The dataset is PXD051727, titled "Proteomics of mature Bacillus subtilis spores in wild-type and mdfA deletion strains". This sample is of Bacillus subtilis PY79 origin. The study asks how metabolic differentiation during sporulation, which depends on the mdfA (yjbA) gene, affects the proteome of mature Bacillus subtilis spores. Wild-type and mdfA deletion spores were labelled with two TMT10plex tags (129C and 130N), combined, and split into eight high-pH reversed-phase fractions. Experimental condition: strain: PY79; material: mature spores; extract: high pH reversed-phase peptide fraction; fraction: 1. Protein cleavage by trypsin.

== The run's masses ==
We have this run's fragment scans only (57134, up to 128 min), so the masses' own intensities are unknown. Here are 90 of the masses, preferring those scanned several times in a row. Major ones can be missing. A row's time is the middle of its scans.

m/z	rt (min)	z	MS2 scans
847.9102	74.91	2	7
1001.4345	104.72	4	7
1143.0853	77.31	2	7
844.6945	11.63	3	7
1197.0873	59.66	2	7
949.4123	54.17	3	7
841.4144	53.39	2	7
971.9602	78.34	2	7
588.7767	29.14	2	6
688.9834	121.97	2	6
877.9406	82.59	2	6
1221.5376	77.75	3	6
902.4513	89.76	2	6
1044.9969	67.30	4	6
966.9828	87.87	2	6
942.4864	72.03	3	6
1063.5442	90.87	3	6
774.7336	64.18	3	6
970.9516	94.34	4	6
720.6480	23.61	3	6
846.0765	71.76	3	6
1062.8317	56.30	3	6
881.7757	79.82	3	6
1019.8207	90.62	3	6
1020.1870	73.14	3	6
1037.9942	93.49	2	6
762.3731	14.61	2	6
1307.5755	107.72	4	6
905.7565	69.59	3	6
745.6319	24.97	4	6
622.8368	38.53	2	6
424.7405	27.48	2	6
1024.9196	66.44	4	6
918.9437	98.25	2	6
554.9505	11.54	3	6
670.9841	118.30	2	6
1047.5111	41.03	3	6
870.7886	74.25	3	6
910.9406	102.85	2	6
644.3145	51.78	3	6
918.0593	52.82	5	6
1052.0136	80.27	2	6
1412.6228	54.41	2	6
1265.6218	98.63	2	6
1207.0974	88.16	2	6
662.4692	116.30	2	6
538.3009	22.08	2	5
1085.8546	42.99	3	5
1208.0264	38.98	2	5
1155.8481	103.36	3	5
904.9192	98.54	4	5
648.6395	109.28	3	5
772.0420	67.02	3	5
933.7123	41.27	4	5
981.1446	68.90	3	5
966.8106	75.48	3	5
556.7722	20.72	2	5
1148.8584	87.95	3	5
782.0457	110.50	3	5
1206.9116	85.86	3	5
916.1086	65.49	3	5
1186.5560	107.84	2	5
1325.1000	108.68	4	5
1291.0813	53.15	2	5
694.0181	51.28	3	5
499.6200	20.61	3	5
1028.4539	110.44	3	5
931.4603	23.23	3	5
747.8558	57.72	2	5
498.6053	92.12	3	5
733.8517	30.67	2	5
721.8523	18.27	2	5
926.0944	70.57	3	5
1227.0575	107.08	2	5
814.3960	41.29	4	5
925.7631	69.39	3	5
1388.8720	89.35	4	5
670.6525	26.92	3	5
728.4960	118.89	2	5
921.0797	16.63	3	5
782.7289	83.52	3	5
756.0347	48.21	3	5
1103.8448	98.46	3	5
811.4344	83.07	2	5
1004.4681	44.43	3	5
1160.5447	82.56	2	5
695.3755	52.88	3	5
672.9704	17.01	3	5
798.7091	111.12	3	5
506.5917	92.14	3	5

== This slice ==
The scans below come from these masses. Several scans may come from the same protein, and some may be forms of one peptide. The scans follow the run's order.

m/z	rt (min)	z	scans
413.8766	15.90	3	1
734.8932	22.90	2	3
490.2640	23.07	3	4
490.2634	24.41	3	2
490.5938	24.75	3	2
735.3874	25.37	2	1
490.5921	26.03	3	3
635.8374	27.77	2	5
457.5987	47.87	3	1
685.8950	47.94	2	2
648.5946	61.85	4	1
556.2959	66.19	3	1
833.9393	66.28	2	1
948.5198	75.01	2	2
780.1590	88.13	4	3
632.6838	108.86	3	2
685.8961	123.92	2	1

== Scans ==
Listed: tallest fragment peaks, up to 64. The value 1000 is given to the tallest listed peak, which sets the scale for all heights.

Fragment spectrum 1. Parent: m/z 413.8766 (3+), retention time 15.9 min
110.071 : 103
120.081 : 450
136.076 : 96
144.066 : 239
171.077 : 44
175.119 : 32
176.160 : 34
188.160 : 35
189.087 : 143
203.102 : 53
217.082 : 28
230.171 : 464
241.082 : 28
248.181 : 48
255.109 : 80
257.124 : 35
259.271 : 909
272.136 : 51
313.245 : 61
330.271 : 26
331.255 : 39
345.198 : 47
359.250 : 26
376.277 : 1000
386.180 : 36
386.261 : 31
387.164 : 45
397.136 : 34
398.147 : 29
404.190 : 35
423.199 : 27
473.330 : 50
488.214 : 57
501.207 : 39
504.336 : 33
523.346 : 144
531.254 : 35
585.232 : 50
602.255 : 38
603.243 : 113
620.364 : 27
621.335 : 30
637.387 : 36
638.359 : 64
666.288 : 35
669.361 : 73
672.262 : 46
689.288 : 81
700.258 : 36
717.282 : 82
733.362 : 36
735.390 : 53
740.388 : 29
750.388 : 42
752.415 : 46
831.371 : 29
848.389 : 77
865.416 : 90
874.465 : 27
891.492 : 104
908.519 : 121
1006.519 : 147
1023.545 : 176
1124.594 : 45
What it could be: {"DTDRDNFK[TMT6plex]": "almost certain"}
From: ATP-dependent Clp protease proteolytic subunit (clpP, P80244)
Identified fragments:
- y1, 376.28
- y2, 523.35
- y3, 637.39
- y4, 752.42
- y5, 908.52
- y6, 1023.55
- y7, 1124.59
- b2, 217.08
- b4, 488.21
- b5, 603.24
- b6, 717.28
- y1-NH3, 359.25
- y3-NH3, 620.36
- y4-NH3, 735.39
- y5-NH3, 891.49
- y6-NH3, 1006.52
- b5-H2O, 585.23
- b6-NH3, 700.26
- a2, 189.09
- a6, 689.29
- DR internal, 272.14
- RDN internal, 386.18
- DRD internal, 387.16
- DRDN internal, 501.21
- F immonium, 120.08
- intact tag, 230.17

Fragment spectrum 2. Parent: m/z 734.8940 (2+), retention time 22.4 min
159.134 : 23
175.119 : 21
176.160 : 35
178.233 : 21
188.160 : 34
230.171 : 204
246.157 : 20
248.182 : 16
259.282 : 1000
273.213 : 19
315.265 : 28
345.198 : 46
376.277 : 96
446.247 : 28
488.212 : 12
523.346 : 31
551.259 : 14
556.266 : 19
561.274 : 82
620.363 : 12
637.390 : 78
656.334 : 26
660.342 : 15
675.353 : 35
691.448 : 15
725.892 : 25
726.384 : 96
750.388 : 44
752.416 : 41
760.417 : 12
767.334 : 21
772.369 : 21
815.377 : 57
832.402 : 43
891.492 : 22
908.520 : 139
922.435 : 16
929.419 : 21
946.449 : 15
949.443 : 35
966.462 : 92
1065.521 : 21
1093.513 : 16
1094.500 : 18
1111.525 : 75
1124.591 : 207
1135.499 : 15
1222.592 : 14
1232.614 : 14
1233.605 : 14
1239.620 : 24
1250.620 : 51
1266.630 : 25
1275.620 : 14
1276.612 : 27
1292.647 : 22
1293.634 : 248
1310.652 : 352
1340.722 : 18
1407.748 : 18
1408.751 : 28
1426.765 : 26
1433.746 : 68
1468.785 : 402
Against scan 1, the neutral mass is about 229.17 Da heavier. The peaks in common include scan 1's y1, y2, y3, y4, y5 and y7. Shifted by that mass: that scan's b2 to 446.25, b5 to 832.40, b6 to 946.45.
What it could be: {"[TMT6plex]-DTDRDNFK[TMT6plex]": "almost certain"}
From: ATP-dependent Clp protease proteolytic subunit (clpP, P80244)
Identified fragments:
- y1, 376.28
- y2, 523.35
- y3, 637.39
- y4, 752.42
- y5, 908.52
- y7, 1124.59
- b1, 345.20
- b2, 446.25
- b3, 561.27
- b5, 832.40
- b6, 946.45
- b7, 1093.51
- y3-NH3, 620.36
- y5-NH3, 891.49
- b5-NH3, 815.38
- b6-NH3, 929.42
- a7, 1065.52
- prec-H2O++, 725.89
- prec-NH3++, 726.38
- prec, 1468.79
- TDRD internal, 488.21
- intact tag, 230.17

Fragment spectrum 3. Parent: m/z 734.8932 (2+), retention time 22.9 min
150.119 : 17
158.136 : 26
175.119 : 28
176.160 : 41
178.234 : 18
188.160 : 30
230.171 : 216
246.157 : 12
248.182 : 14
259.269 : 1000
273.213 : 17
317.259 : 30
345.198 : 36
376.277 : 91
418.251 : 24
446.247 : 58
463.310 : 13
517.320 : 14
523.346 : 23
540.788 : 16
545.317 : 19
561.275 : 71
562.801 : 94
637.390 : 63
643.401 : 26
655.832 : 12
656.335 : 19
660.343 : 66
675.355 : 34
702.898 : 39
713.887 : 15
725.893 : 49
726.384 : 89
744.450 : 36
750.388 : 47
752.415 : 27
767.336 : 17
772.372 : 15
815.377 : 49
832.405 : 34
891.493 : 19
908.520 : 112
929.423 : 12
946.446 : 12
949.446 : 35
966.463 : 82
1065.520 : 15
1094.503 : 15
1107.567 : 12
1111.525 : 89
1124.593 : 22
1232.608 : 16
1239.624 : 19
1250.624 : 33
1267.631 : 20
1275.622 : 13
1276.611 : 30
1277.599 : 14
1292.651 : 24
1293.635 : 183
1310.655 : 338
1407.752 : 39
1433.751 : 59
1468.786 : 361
The same precursor as scan 2 and at about the same time. The peaks in common include that scan's b5, b6, y1, y2, y3, y4, y5 and y7.
What it could be: {"[TMT6plex]-DTDRDNFK[TMT6plex]": "almost certain"}
From: ATP-dependent Clp protease proteolytic subunit (clpP, P80244)
Identified fragments:
- y1, 376.28
- y2, 523.35
- y3, 637.39
- y4, 752.42
- y5, 908.52
- y7, 1124.59
- y7++, 562.80
- b1, 345.20
- b2, 446.25
- b3, 561.28
- b5, 832.41
- b6, 946.45
- y5-NH3, 891.49
- y7-NH3, 1107.57
- b5-NH3, 815.38
- b6-NH3, 929.42
- a2, 418.25
- prec-H2O++, 725.89
- prec-NH3++, 726.38
- prec, 1468.79
- intact tag, 230.17

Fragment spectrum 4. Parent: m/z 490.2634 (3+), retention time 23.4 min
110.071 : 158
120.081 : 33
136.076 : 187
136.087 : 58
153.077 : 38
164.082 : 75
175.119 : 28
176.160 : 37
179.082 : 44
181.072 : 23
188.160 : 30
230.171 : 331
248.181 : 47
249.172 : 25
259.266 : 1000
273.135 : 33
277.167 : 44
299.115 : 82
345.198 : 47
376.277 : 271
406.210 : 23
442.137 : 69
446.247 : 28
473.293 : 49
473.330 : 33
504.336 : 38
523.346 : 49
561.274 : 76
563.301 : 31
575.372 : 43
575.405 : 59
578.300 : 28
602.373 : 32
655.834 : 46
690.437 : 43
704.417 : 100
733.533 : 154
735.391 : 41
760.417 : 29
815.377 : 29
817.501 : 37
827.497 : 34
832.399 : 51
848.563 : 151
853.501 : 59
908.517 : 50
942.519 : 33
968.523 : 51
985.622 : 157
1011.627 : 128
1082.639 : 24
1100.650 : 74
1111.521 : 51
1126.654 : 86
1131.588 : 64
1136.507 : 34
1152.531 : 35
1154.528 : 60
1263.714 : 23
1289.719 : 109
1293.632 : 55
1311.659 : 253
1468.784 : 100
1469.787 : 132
The same neutral mass as scan 3, at another charge. Shared peaks include scan 3's b1, b2, b3, b5, y1, y2 and y5.
What it could be: {"[TMT6plex]-DTDRDNFK[TMT6plex]": "highly likely"}
From: ATP-dependent Clp protease proteolytic subunit (clpP, P80244)
Identified fragments:
- y1, 376.28
- y2, 523.35
- y5, 908.52
- b1, 345.20
- b2, 446.25
- b3, 561.27
- b5, 832.40
- y4-NH3, 735.39
- b5-NH3, 815.38
- prec, 1468.78
- F immonium, 120.08
- intact tag, 230.17
- prec 13C, 1469.79

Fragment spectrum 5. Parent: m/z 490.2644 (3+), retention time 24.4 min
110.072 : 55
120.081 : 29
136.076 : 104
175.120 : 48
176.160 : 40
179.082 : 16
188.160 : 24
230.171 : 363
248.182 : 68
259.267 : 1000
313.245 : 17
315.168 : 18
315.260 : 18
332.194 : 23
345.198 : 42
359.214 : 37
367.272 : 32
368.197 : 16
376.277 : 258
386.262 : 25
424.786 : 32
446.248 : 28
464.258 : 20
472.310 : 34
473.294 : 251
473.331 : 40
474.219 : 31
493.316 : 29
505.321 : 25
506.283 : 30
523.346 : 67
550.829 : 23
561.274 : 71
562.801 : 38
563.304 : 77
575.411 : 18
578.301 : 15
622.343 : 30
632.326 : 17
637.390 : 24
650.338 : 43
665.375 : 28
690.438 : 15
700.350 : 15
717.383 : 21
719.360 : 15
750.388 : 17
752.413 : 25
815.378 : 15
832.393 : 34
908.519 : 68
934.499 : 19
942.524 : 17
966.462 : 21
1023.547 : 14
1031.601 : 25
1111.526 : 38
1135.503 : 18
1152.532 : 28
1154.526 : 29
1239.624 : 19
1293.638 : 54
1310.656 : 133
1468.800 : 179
Same neutral mass as scan 3, in a different charge state, but 2 min later. Shared peaks include that scan's b2, b3, y1, y2, y3, y4, y5 and y7++.
What it could be: {"[TMT6plex]-DTDRDNFK[TMT6plex]": "almost certain"}
From: ATP-dependent Clp protease proteolytic subunit (clpP, P80244)
Identified fragments:
- y1, 376.28
- y2, 523.35
- y3, 637.39
- y4, 752.41
- y5, 908.52
- y6, 1023.55
- y7++, 562.80
- b1, 345.20
- b2, 446.25
- b3, 561.27
- b4, 717.38
- y4-NH3++, 368.20
- b4-NH3, 700.35
- b5-NH3, 815.38
- F immonium, 120.08
- intact tag, 230.17

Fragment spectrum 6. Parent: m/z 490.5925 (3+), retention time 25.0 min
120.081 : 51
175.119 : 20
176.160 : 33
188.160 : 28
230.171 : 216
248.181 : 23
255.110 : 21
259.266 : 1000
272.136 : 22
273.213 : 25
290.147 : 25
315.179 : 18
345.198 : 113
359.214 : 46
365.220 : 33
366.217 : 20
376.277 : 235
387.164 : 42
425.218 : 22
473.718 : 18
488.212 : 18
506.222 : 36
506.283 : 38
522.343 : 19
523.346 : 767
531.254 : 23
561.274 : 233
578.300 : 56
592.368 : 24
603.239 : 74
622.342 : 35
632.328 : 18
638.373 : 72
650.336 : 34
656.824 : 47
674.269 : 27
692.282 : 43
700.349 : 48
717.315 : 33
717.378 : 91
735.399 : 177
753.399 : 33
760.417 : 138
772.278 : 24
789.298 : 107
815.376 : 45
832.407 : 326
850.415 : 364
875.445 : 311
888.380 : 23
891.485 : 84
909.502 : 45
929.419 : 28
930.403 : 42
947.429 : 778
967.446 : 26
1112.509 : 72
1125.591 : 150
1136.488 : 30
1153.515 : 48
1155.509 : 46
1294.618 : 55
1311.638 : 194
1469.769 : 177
Compared with scan 2, the neutral mass is about 0.98 Da heavier. The peaks in common include that scan's b1, b3, b5, y1 and y2. Moved by the same mass: scan 2's b6 to 947.43, y3 to 638.37, y4 to 753.40, y5 to 909.50.
What it could be: {"[TMT6plex]-DTDRDN[Deamidated]FK[TMT6plex]": "almost certain"}
From: ATP-dependent Clp protease proteolytic subunit (clpP, P80244)
Identified fragments:
- y1, 376.28
- y2, 523.35
- y3, 638.37
- y4, 753.40
- y5, 909.50
- b1, 345.20
- b3, 561.27
- b4, 717.38
- b5, 832.41
- b6, 947.43
- y5-H2O, 891.49
- b4-NH3, 700.35
- b5-NH3, 815.38
- b6-H2O, 929.42
- b6-NH3, 930.40
- prec, 1469.77
- DR internal, 272.14
- DRD internal, 387.16
- TDRD internal, 488.21
- F immonium, 120.08
- intact tag, 230.17

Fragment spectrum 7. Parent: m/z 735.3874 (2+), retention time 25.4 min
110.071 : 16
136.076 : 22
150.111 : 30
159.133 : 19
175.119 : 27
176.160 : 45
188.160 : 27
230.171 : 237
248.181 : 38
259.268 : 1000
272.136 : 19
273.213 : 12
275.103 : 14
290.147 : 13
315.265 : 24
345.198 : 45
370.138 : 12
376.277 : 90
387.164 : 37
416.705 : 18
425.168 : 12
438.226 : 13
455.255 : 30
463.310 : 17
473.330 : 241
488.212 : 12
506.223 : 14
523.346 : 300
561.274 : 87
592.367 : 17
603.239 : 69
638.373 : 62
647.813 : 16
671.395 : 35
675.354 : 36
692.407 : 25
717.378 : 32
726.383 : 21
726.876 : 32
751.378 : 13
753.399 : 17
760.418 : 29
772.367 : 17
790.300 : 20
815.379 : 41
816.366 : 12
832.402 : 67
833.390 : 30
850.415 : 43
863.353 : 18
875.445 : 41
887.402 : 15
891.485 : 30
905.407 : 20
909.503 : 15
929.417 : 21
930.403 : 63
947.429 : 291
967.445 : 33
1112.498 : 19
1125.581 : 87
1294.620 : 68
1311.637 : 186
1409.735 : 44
The same neutral mass as scan 6, at another charge and at about the same time. Shared peaks include that scan's b4, b5, b6, y1, y2, y3, y4 and y5.
What it could be: {"[TMT6plex]-DTDRDN[Deamidated]FK[TMT6plex]": "almost certain"}
From: ATP-dependent Clp protease proteolytic subunit (clpP, P80244)
Identified fragments:
- y1, 376.28
- y2, 523.35
- y3, 638.37
- y4, 753.40
- y5, 909.50
- y5++, 455.26
- y7, 1125.58
- b1, 345.20
- b3, 561.27
- b4, 717.38
- b5, 832.40
- b5++, 416.71
- b6, 947.43
- y5-H2O, 891.49
- b5-NH3, 815.38
- b6-H2O, 929.42
- b6-NH3, 930.40
- prec-H2O++, 726.38
- prec-NH3++, 726.88
- DRD internal, 387.16
- TDRD internal, 488.21
- intact tag, 230.17

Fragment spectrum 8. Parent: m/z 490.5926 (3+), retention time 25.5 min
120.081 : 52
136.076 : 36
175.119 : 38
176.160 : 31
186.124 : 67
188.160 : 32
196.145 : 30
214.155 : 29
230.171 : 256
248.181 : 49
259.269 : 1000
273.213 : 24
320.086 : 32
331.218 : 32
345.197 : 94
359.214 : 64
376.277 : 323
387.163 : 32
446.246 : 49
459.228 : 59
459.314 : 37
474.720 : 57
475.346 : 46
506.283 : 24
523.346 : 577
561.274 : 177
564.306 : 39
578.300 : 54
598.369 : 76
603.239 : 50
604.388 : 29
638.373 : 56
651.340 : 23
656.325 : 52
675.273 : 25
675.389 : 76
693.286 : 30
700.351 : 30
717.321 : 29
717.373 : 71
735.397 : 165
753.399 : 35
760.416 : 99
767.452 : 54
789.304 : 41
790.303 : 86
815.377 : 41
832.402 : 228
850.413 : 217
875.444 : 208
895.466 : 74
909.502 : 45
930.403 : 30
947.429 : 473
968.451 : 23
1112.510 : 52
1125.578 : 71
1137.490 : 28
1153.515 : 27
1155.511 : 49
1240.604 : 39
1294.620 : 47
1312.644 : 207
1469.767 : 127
The same precursor as scan 6. Recurring here: that scan's b4, b5, b6, y1, y2, y3, y4 and y5.
What it could be: {"[TMT6plex]-DTDRDN[Deamidated]FK[TMT6plex]": "almost certain"}
From: ATP-dependent Clp protease proteolytic subunit (clpP, P80244)
Identified fragments:
- y1, 376.28
- y2, 523.35
- y3, 638.37
- y4, 753.40
- y5, 909.50
- y7, 1125.58
- b1, 345.20
- b2, 446.25
- b3, 561.27
- b4, 717.37
- b5, 832.40
- b6, 947.43
- y4-H2O, 735.40
- b4-NH3, 700.35
- b5-NH3, 815.38
- b6-NH3, 930.40
- prec, 1469.77
- DRD internal, 387.16
- F immonium, 120.08
- intact tag, 230.17

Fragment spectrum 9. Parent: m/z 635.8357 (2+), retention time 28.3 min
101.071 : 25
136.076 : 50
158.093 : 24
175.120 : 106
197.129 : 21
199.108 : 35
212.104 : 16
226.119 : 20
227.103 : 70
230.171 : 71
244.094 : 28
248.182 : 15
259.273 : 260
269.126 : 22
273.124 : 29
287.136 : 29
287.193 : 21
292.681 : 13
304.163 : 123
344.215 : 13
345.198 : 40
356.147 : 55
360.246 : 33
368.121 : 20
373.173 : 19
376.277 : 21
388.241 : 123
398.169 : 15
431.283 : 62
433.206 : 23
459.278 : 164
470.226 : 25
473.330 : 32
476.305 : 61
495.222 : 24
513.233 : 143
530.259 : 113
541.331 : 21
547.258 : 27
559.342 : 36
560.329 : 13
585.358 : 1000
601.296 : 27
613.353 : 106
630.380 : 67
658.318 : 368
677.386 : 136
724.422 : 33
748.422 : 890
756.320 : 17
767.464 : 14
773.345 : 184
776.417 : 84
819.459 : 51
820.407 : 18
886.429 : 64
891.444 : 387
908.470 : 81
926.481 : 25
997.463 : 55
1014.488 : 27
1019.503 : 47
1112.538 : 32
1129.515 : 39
What it could be: no peptide assigned

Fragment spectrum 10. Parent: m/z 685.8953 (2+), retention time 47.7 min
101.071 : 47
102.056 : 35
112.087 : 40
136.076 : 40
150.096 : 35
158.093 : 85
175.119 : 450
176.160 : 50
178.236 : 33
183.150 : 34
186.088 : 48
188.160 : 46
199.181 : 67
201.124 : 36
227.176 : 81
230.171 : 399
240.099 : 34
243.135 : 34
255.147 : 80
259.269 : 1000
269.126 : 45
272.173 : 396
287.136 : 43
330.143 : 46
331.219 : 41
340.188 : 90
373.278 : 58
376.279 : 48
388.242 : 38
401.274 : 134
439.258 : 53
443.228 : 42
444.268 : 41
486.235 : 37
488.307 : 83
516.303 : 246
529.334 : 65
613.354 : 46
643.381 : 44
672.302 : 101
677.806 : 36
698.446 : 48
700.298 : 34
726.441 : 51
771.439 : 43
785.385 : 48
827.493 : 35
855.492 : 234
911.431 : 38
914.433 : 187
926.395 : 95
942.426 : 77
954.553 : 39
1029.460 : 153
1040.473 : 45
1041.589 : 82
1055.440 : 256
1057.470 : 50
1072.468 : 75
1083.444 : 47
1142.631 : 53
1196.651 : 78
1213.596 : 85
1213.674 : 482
What it could be: {"[TMT6plex]-TGQPLEVIER": "almost certain"}
From: ATP-dependent Clp protease proteolytic subunit (clpP, P80244)
Identified fragments:
- y1, 175.12
- b1, 331.22
- b2, 388.24
- b3, 516.30
- b4, 613.35
- b5, 726.44
- b6, 855.49
- b7, 954.55
- y1-NH3, 158.09
- y2-NH3, 287.14
- a3, 488.31
- a5, 698.45
- a6, 827.49
- PLE internal, 340.19
- PLEV internal, 439.26
- Q immonium, 101.07
- E immonium, 102.06
- R-NH3 immonium, 112.09
- intact tag, 230.17

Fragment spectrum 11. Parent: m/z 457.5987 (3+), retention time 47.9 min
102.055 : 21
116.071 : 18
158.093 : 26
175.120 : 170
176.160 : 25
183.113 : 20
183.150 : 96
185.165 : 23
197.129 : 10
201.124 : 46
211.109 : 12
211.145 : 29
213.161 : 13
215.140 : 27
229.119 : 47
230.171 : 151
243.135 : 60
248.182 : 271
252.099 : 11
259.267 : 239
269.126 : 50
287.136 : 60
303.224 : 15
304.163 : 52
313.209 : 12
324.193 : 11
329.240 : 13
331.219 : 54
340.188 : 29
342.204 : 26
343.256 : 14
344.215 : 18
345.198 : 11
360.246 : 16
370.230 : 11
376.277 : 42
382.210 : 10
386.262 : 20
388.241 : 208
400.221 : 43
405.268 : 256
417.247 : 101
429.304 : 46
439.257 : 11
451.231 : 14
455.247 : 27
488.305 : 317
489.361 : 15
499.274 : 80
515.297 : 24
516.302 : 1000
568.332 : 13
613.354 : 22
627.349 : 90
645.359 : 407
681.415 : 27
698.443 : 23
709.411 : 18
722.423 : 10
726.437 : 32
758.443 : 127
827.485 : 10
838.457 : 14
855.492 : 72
The same neutral mass as scan 10, in a different charge state and at about the same time. Shared peaks include scan 10's b1, b2, b3, b4, b5 and y1.
What it could be: {"[TMT6plex]-TGQPLEVIER": "almost certain"}
From: ATP-dependent Clp protease proteolytic subunit (clpP, P80244)
Identified fragments:
- y1, 175.12
- y2, 304.16
- y3, 417.25
- y5, 645.36
- y6, 758.44
- b1, 331.22
- b2, 388.24
- b3, 516.30
- b4, 613.35
- b5, 726.44
- y1-NH3, 158.09
- y2-NH3, 287.14
- y3-NH3, 400.22
- y5-H2O, 627.35
- b2-H2O, 370.23
- b3-NH3, 499.27
- b5-NH3, 709.41
- b6-NH3, 838.46
- a1, 303.22
- a2, 360.25
- a3, 488.31
- a5, 698.44
- PL-CO internal, 183.15
- VI-CO internal, 185.17
- EV-CO internal, 201.12
- EV-H2O internal, 211.11
- PL internal, 211.15
- VI internal, 213.16
- LE-CO internal, 215.14
- EV internal, 229.12
- LE internal, 243.14
- LEV-H2O internal, 324.19
- PLE internal, 340.19
- LEV internal, 342.20
- PLEV internal, 439.26
- E immonium, 102.06
- intact tag, 230.17

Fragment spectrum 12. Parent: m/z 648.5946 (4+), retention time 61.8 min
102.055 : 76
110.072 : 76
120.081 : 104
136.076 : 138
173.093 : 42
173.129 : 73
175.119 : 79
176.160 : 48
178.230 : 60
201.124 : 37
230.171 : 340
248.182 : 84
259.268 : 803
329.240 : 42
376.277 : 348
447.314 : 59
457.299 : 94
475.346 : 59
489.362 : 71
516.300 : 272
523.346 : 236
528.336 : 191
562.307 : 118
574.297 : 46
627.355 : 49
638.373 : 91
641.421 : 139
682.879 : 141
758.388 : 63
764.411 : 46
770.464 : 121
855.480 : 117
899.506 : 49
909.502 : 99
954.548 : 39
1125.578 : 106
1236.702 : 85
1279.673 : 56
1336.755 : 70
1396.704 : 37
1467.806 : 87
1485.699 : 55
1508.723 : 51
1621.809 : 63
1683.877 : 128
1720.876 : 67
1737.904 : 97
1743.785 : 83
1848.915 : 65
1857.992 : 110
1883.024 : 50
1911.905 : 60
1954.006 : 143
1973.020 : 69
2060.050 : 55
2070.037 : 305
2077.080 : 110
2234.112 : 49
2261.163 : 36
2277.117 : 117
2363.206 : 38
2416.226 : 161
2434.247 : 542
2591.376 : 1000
Relative to scan 2, this peptide measures about 1122.58 Da heavier. The peaks in common include that scan's y1 and y2. Moved by the same mass: scan 2's b1 to 1467.81 (b11 here), b3 to 1683.88 (b13 here).
What it could be: {"[TMT6plex]-TGQPLEVIERDTDRDNFK[TMT6plex]": "highly likely"}
From: ATP-dependent Clp protease proteolytic subunit (clpP, P80244)
Identified fragments:
- y1, 376.28
- y2, 523.35
- y17, 2261.16
- b3, 516.30
- b6, 855.48
- b7, 954.55
- b11, 1467.81
- b13, 1683.88
- prec, 2591.38
- E immonium, 102.06
- F immonium, 120.08
- intact tag, 230.17

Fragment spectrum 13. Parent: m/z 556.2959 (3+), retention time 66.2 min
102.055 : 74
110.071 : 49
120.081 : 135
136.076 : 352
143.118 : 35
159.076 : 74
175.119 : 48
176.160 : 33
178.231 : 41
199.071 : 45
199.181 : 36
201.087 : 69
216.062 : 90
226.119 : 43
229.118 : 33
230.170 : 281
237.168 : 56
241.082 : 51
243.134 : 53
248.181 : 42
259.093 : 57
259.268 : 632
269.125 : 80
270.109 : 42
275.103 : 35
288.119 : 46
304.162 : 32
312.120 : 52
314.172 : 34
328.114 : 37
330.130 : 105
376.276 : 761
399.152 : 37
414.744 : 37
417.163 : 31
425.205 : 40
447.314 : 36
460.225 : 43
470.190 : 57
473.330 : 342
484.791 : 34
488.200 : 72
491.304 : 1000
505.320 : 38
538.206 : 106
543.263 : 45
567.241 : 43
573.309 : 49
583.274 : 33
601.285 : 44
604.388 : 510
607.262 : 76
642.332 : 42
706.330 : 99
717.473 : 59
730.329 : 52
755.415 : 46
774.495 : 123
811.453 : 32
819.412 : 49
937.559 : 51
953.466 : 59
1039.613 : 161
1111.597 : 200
What it could be: {"SAEEALEYGLIDK[TMT6plex]": "almost certain"}
From: ATP-dependent Clp protease proteolytic subunit (clpP, P80244)
Identified fragments:
- y1, 376.28
- y2, 491.30
- y3, 604.39
- y4, 717.47
- y5, 774.50
- y6, 937.56
- b2, 159.08
- b3, 288.12
- b4, 417.16
- b5, 488.20
- b6, 601.29
- b7, 730.33
- b3-H2O, 270.11
- b4-H2O, 399.15
- b5-H2O, 470.19
- b6-H2O, 583.27
- AE internal, 201.09
- ID internal, 229.12
- EE-H2O internal, 241.08
- LE internal, 243.13
- EE internal, 259.09
- AEE-H2O internal, 312.12
- EAL internal, 314.17
- AEE internal, 330.13
- E immonium, 102.06
- Y immonium, 136.08
- intact tag, 230.17

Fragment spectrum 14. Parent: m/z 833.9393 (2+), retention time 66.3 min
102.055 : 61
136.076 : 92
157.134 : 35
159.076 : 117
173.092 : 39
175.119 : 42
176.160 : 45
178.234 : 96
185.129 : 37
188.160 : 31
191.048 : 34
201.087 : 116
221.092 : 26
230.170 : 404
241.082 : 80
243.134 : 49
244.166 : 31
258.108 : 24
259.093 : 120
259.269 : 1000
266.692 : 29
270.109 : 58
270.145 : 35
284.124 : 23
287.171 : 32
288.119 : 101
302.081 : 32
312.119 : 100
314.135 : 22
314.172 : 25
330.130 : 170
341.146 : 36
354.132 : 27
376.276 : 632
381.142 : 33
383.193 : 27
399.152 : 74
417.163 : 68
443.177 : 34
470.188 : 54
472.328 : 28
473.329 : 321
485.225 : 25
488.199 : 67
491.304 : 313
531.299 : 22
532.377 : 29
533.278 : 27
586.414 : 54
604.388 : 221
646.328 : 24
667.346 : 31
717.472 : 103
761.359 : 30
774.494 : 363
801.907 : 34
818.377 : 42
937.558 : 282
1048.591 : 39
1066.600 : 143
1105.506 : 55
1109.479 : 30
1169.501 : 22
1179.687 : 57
The same neutral mass as scan 13, at another charge and at about the same time. The peaks in common include that scan's b4, b5, y1, y2, y3, y4, y5 and y6.
What it could be: {"SAEEALEYGLIDK[TMT6plex]": "almost certain"}
From: ATP-dependent Clp protease proteolytic subunit (clpP, P80244)
Identified fragments:
- y1, 376.28
- y2, 491.30
- y3, 604.39
- y4, 717.47
- y5, 774.49
- y6, 937.56
- y7, 1066.60
- y8, 1179.69
- b2, 159.08
- b3, 288.12
- b4, 417.16
- b5, 488.20
- y7-H2O, 1048.59
- b3-H2O, 270.11
- b4-H2O, 399.15
- b5-H2O, 470.19
- AL-CO internal, 157.13
- AE-CO internal, 173.09
- AL internal, 185.13
- AE internal, 201.09
- YG internal, 221.09
- EE-H2O internal, 241.08
- LE internal, 243.13
- EE internal, 259.09
- AEE-H2O internal, 312.12
- EAL internal, 314.17
- AEE internal, 330.13
- E immonium, 102.06
- Y immonium, 136.08
- intact tag, 230.17

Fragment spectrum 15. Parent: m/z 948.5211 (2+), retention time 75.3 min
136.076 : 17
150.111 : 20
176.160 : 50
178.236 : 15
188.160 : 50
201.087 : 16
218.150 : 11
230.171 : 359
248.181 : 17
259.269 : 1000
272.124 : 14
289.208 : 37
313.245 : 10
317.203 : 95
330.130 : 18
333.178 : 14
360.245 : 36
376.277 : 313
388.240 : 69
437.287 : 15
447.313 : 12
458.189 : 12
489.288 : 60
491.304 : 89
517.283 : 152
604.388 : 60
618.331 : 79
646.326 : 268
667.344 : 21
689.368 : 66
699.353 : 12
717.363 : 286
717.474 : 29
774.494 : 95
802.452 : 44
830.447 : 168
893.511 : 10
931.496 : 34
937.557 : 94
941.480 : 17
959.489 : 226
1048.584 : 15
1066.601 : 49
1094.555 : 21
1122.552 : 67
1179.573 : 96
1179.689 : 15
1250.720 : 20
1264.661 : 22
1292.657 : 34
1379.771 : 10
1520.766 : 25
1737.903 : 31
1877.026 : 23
Relative to scan 13, this peptide measures about 229.16 Da heavier. Recurring here: scan 13's y1, y2, y3, y4, y5 and y6. Moved by the same mass: that scan's b2 to 388.24, b3 to 517.28, b4 to 646.33, b5 to 717.36, b6 to 830.45.
What it could be: {"[TMT6plex]-SAEEALEYGLIDK[TMT6plex]": "almost certain"}
From: ATP-dependent Clp protease proteolytic subunit (clpP, P80244)
Identified fragments:
- y1, 376.28
- y2, 491.30
- y3, 604.39
- y4, 717.47
- y5, 774.49
- y6, 937.56
- y7, 1066.60
- y8, 1179.69
- y9, 1250.72
- y10, 1379.77
- b1, 317.20
- b2, 388.24
- b3, 517.28
- b4, 646.33
- b5, 717.36
- b6, 830.45
- b7, 959.49
- b8, 1122.55
- b9, 1179.57
- b10, 1292.66
- b12, 1520.77
- y7-H2O, 1048.58
- b5-H2O, 699.35
- b7-H2O, 941.48
- a1, 289.21
- a2, 360.25
- a3, 489.29
- a4, 618.33
- a5, 689.37
- a6, 802.45
- a7, 931.50
- a8, 1094.56
- a10, 1264.66
- AE internal, 201.09
- AEE internal, 330.13
- Y immonium, 136.08
- intact tag, 230.17

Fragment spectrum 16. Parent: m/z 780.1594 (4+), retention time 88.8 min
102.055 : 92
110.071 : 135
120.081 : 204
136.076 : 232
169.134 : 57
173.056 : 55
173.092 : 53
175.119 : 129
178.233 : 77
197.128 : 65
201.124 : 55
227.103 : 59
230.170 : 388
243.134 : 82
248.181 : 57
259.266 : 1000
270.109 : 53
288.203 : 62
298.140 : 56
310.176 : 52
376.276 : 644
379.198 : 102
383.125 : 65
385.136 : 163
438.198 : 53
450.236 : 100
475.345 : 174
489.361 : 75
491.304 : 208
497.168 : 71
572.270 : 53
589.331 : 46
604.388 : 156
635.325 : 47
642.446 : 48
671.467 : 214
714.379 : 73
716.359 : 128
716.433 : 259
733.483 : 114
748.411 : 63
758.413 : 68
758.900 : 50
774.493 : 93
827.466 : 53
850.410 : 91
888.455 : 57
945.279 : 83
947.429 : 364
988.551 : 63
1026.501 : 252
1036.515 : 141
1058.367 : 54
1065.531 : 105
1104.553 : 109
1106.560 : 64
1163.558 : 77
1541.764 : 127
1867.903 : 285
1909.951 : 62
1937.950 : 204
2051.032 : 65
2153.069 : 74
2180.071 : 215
Against scan 15, the neutral mass is about 1221.58 Da heavier. Recurring here: that scan's y1, y2, y3 and y5. Moved by the same mass: scan 15's b4 to 1867.90 (b12 here).
What it could be: {"[TMT6plex]-DTDRDN[Deamidated]FK[TMT6plex]SAEEALEYGLIDK[TMT6plex]": "highly likely"}
From: ATP-dependent Clp protease proteolytic subunit (clpP, P80244)
Identified fragments:
- y1, 376.28
- y2, 491.30
- y3, 604.39
- y5, 774.49
- b6, 947.43
- b12, 1867.90
- b16-H2O++, 1163.56
- E immonium, 102.06
- F immonium, 120.08
- Y immonium, 136.08
- intact tag, 230.17

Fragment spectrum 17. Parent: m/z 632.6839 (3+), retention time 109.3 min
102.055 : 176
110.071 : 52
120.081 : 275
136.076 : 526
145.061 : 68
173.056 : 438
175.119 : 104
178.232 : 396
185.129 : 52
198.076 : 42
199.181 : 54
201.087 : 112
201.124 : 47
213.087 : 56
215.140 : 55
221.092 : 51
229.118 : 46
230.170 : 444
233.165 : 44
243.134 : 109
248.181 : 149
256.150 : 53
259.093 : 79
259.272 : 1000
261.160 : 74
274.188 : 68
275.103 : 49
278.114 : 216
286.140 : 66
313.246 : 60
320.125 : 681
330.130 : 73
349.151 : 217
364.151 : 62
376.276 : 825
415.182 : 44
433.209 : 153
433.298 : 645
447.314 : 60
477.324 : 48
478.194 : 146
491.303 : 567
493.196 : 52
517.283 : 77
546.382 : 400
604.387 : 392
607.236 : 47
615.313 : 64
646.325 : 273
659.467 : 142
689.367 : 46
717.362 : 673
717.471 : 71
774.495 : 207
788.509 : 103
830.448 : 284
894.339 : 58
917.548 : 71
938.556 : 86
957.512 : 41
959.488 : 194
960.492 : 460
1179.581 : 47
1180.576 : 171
The same neutral mass as scan 15, in a different charge state, but 34 min later. Shared peaks include scan 15's b6, b7, b9, y1, y2, y3, y4 and y5.
What it could be: {"[TMT6plex]-SAEEALEYGLIDK[TMT6plex]": "almost certain"}
From: ATP-dependent Clp protease proteolytic subunit (clpP, P80244)
Identified fragments:
- y1, 376.28
- y2, 491.30
- y3, 604.39
- y4, 717.47
- y5, 774.50
- b3, 517.28
- b4, 646.33
- b5, 717.36
- b6, 830.45
- b7, 959.49
- b9, 1179.58
- a5, 689.37
- AEE internal, 330.13
- E immonium, 102.06
- Y immonium, 136.08
- intact tag, 230.17

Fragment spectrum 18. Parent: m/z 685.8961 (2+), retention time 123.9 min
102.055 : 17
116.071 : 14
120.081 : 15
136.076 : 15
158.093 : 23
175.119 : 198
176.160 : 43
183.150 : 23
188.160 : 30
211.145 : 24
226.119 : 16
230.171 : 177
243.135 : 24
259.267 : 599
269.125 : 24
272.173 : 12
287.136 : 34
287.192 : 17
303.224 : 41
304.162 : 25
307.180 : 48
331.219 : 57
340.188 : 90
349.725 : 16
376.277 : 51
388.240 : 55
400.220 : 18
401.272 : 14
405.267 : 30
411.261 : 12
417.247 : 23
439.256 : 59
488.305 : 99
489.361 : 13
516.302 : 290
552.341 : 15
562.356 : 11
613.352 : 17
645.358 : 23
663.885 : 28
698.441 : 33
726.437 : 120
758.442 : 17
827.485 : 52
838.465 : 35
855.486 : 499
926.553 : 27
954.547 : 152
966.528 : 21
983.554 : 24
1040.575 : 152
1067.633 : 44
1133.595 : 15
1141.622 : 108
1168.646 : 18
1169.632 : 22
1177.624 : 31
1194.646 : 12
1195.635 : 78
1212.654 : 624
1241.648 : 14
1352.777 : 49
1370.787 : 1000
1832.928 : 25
The same precursor as scan 10, but 76 min later. The peaks in common include that scan's b1, b2, b3, b4, b5, b6, b7 and y1.
What it could be: {"[TMT6plex]-TGQPLEVIER": "almost certain"}
From: ATP-dependent Clp protease proteolytic subunit (clpP, P80244)
Identified fragments:
- y1, 175.12
- y2, 304.16
- y3, 417.25
- y5, 645.36
- y6, 758.44
- y8, 983.55
- y9, 1040.58
- b1, 331.22
- b2, 388.24
- b3, 516.30
- b4, 613.35
- b5, 726.44
- b6, 855.49
- b7, 954.55
- b8, 1067.63
- y1-NH3, 158.09
- y2-NH3, 287.14
- y3-NH3, 400.22
- y8-NH3, 966.53
- a1, 303.22
- a3, 488.31
- a5, 698.44
- a6, 827.49
- a7, 926.55
- prec, 1370.79
- PLE internal, 340.19
- PLEV internal, 439.26
- PLEVI internal, 552.34
- E immonium, 102.06
- intact tag, 230.17

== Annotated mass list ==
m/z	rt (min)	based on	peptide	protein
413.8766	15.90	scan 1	DTDRDNFK[TMT6plex]	clpP
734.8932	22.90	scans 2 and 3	[TMT6plex]-DTDRDNFK[TMT6plex]	clpP
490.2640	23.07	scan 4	[TMT6plex]-DTDRDNFK[TMT6plex]	clpP
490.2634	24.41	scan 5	[TMT6plex]-DTDRDNFK[TMT6plex]	clpP
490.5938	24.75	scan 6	[TMT6plex]-DTDRDN[Deamidated]FK[TMT6plex]	clpP
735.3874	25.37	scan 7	[TMT6plex]-DTDRDN[Deamidated]FK[TMT6plex]	clpP
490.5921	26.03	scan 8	[TMT6plex]-DTDRDN[Deamidated]FK[TMT6plex]	clpP
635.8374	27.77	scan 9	unknown	-
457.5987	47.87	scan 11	[TMT6plex]-TGQPLEVIER	clpP
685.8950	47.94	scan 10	[TMT6plex]-TGQPLEVIER	clpP
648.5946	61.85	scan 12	[TMT6plex]-TGQPLEVIERDTDRDNFK[TMT6plex]	clpP
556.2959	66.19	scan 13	SAEEALEYGLIDK[TMT6plex]	clpP
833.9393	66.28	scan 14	SAEEALEYGLIDK[TMT6plex]	clpP
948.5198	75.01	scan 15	[TMT6plex]-SAEEALEYGLIDK[TMT6plex]	clpP
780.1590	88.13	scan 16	[TMT6plex]-DTDRDN[Deamidated]FK[TMT6plex]SAEEALEYGLIDK[TMT6plex]	clpP
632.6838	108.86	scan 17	[TMT6plex]-SAEEALEYGLIDK[TMT6plex]	clpP
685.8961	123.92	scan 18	[TMT6plex]-TGQPLEVIER	clpP

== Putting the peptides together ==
- Scans 1, 2, 3, 4, 5, 6, 7, 8, 10, 11, 12, 13, 14, 15, 16, 17 and 18: 5 peptides of ATP-dependent Clp protease proteolytic subunit (clpP, P80244). These scans cover residues 158-188 of its 197 residues.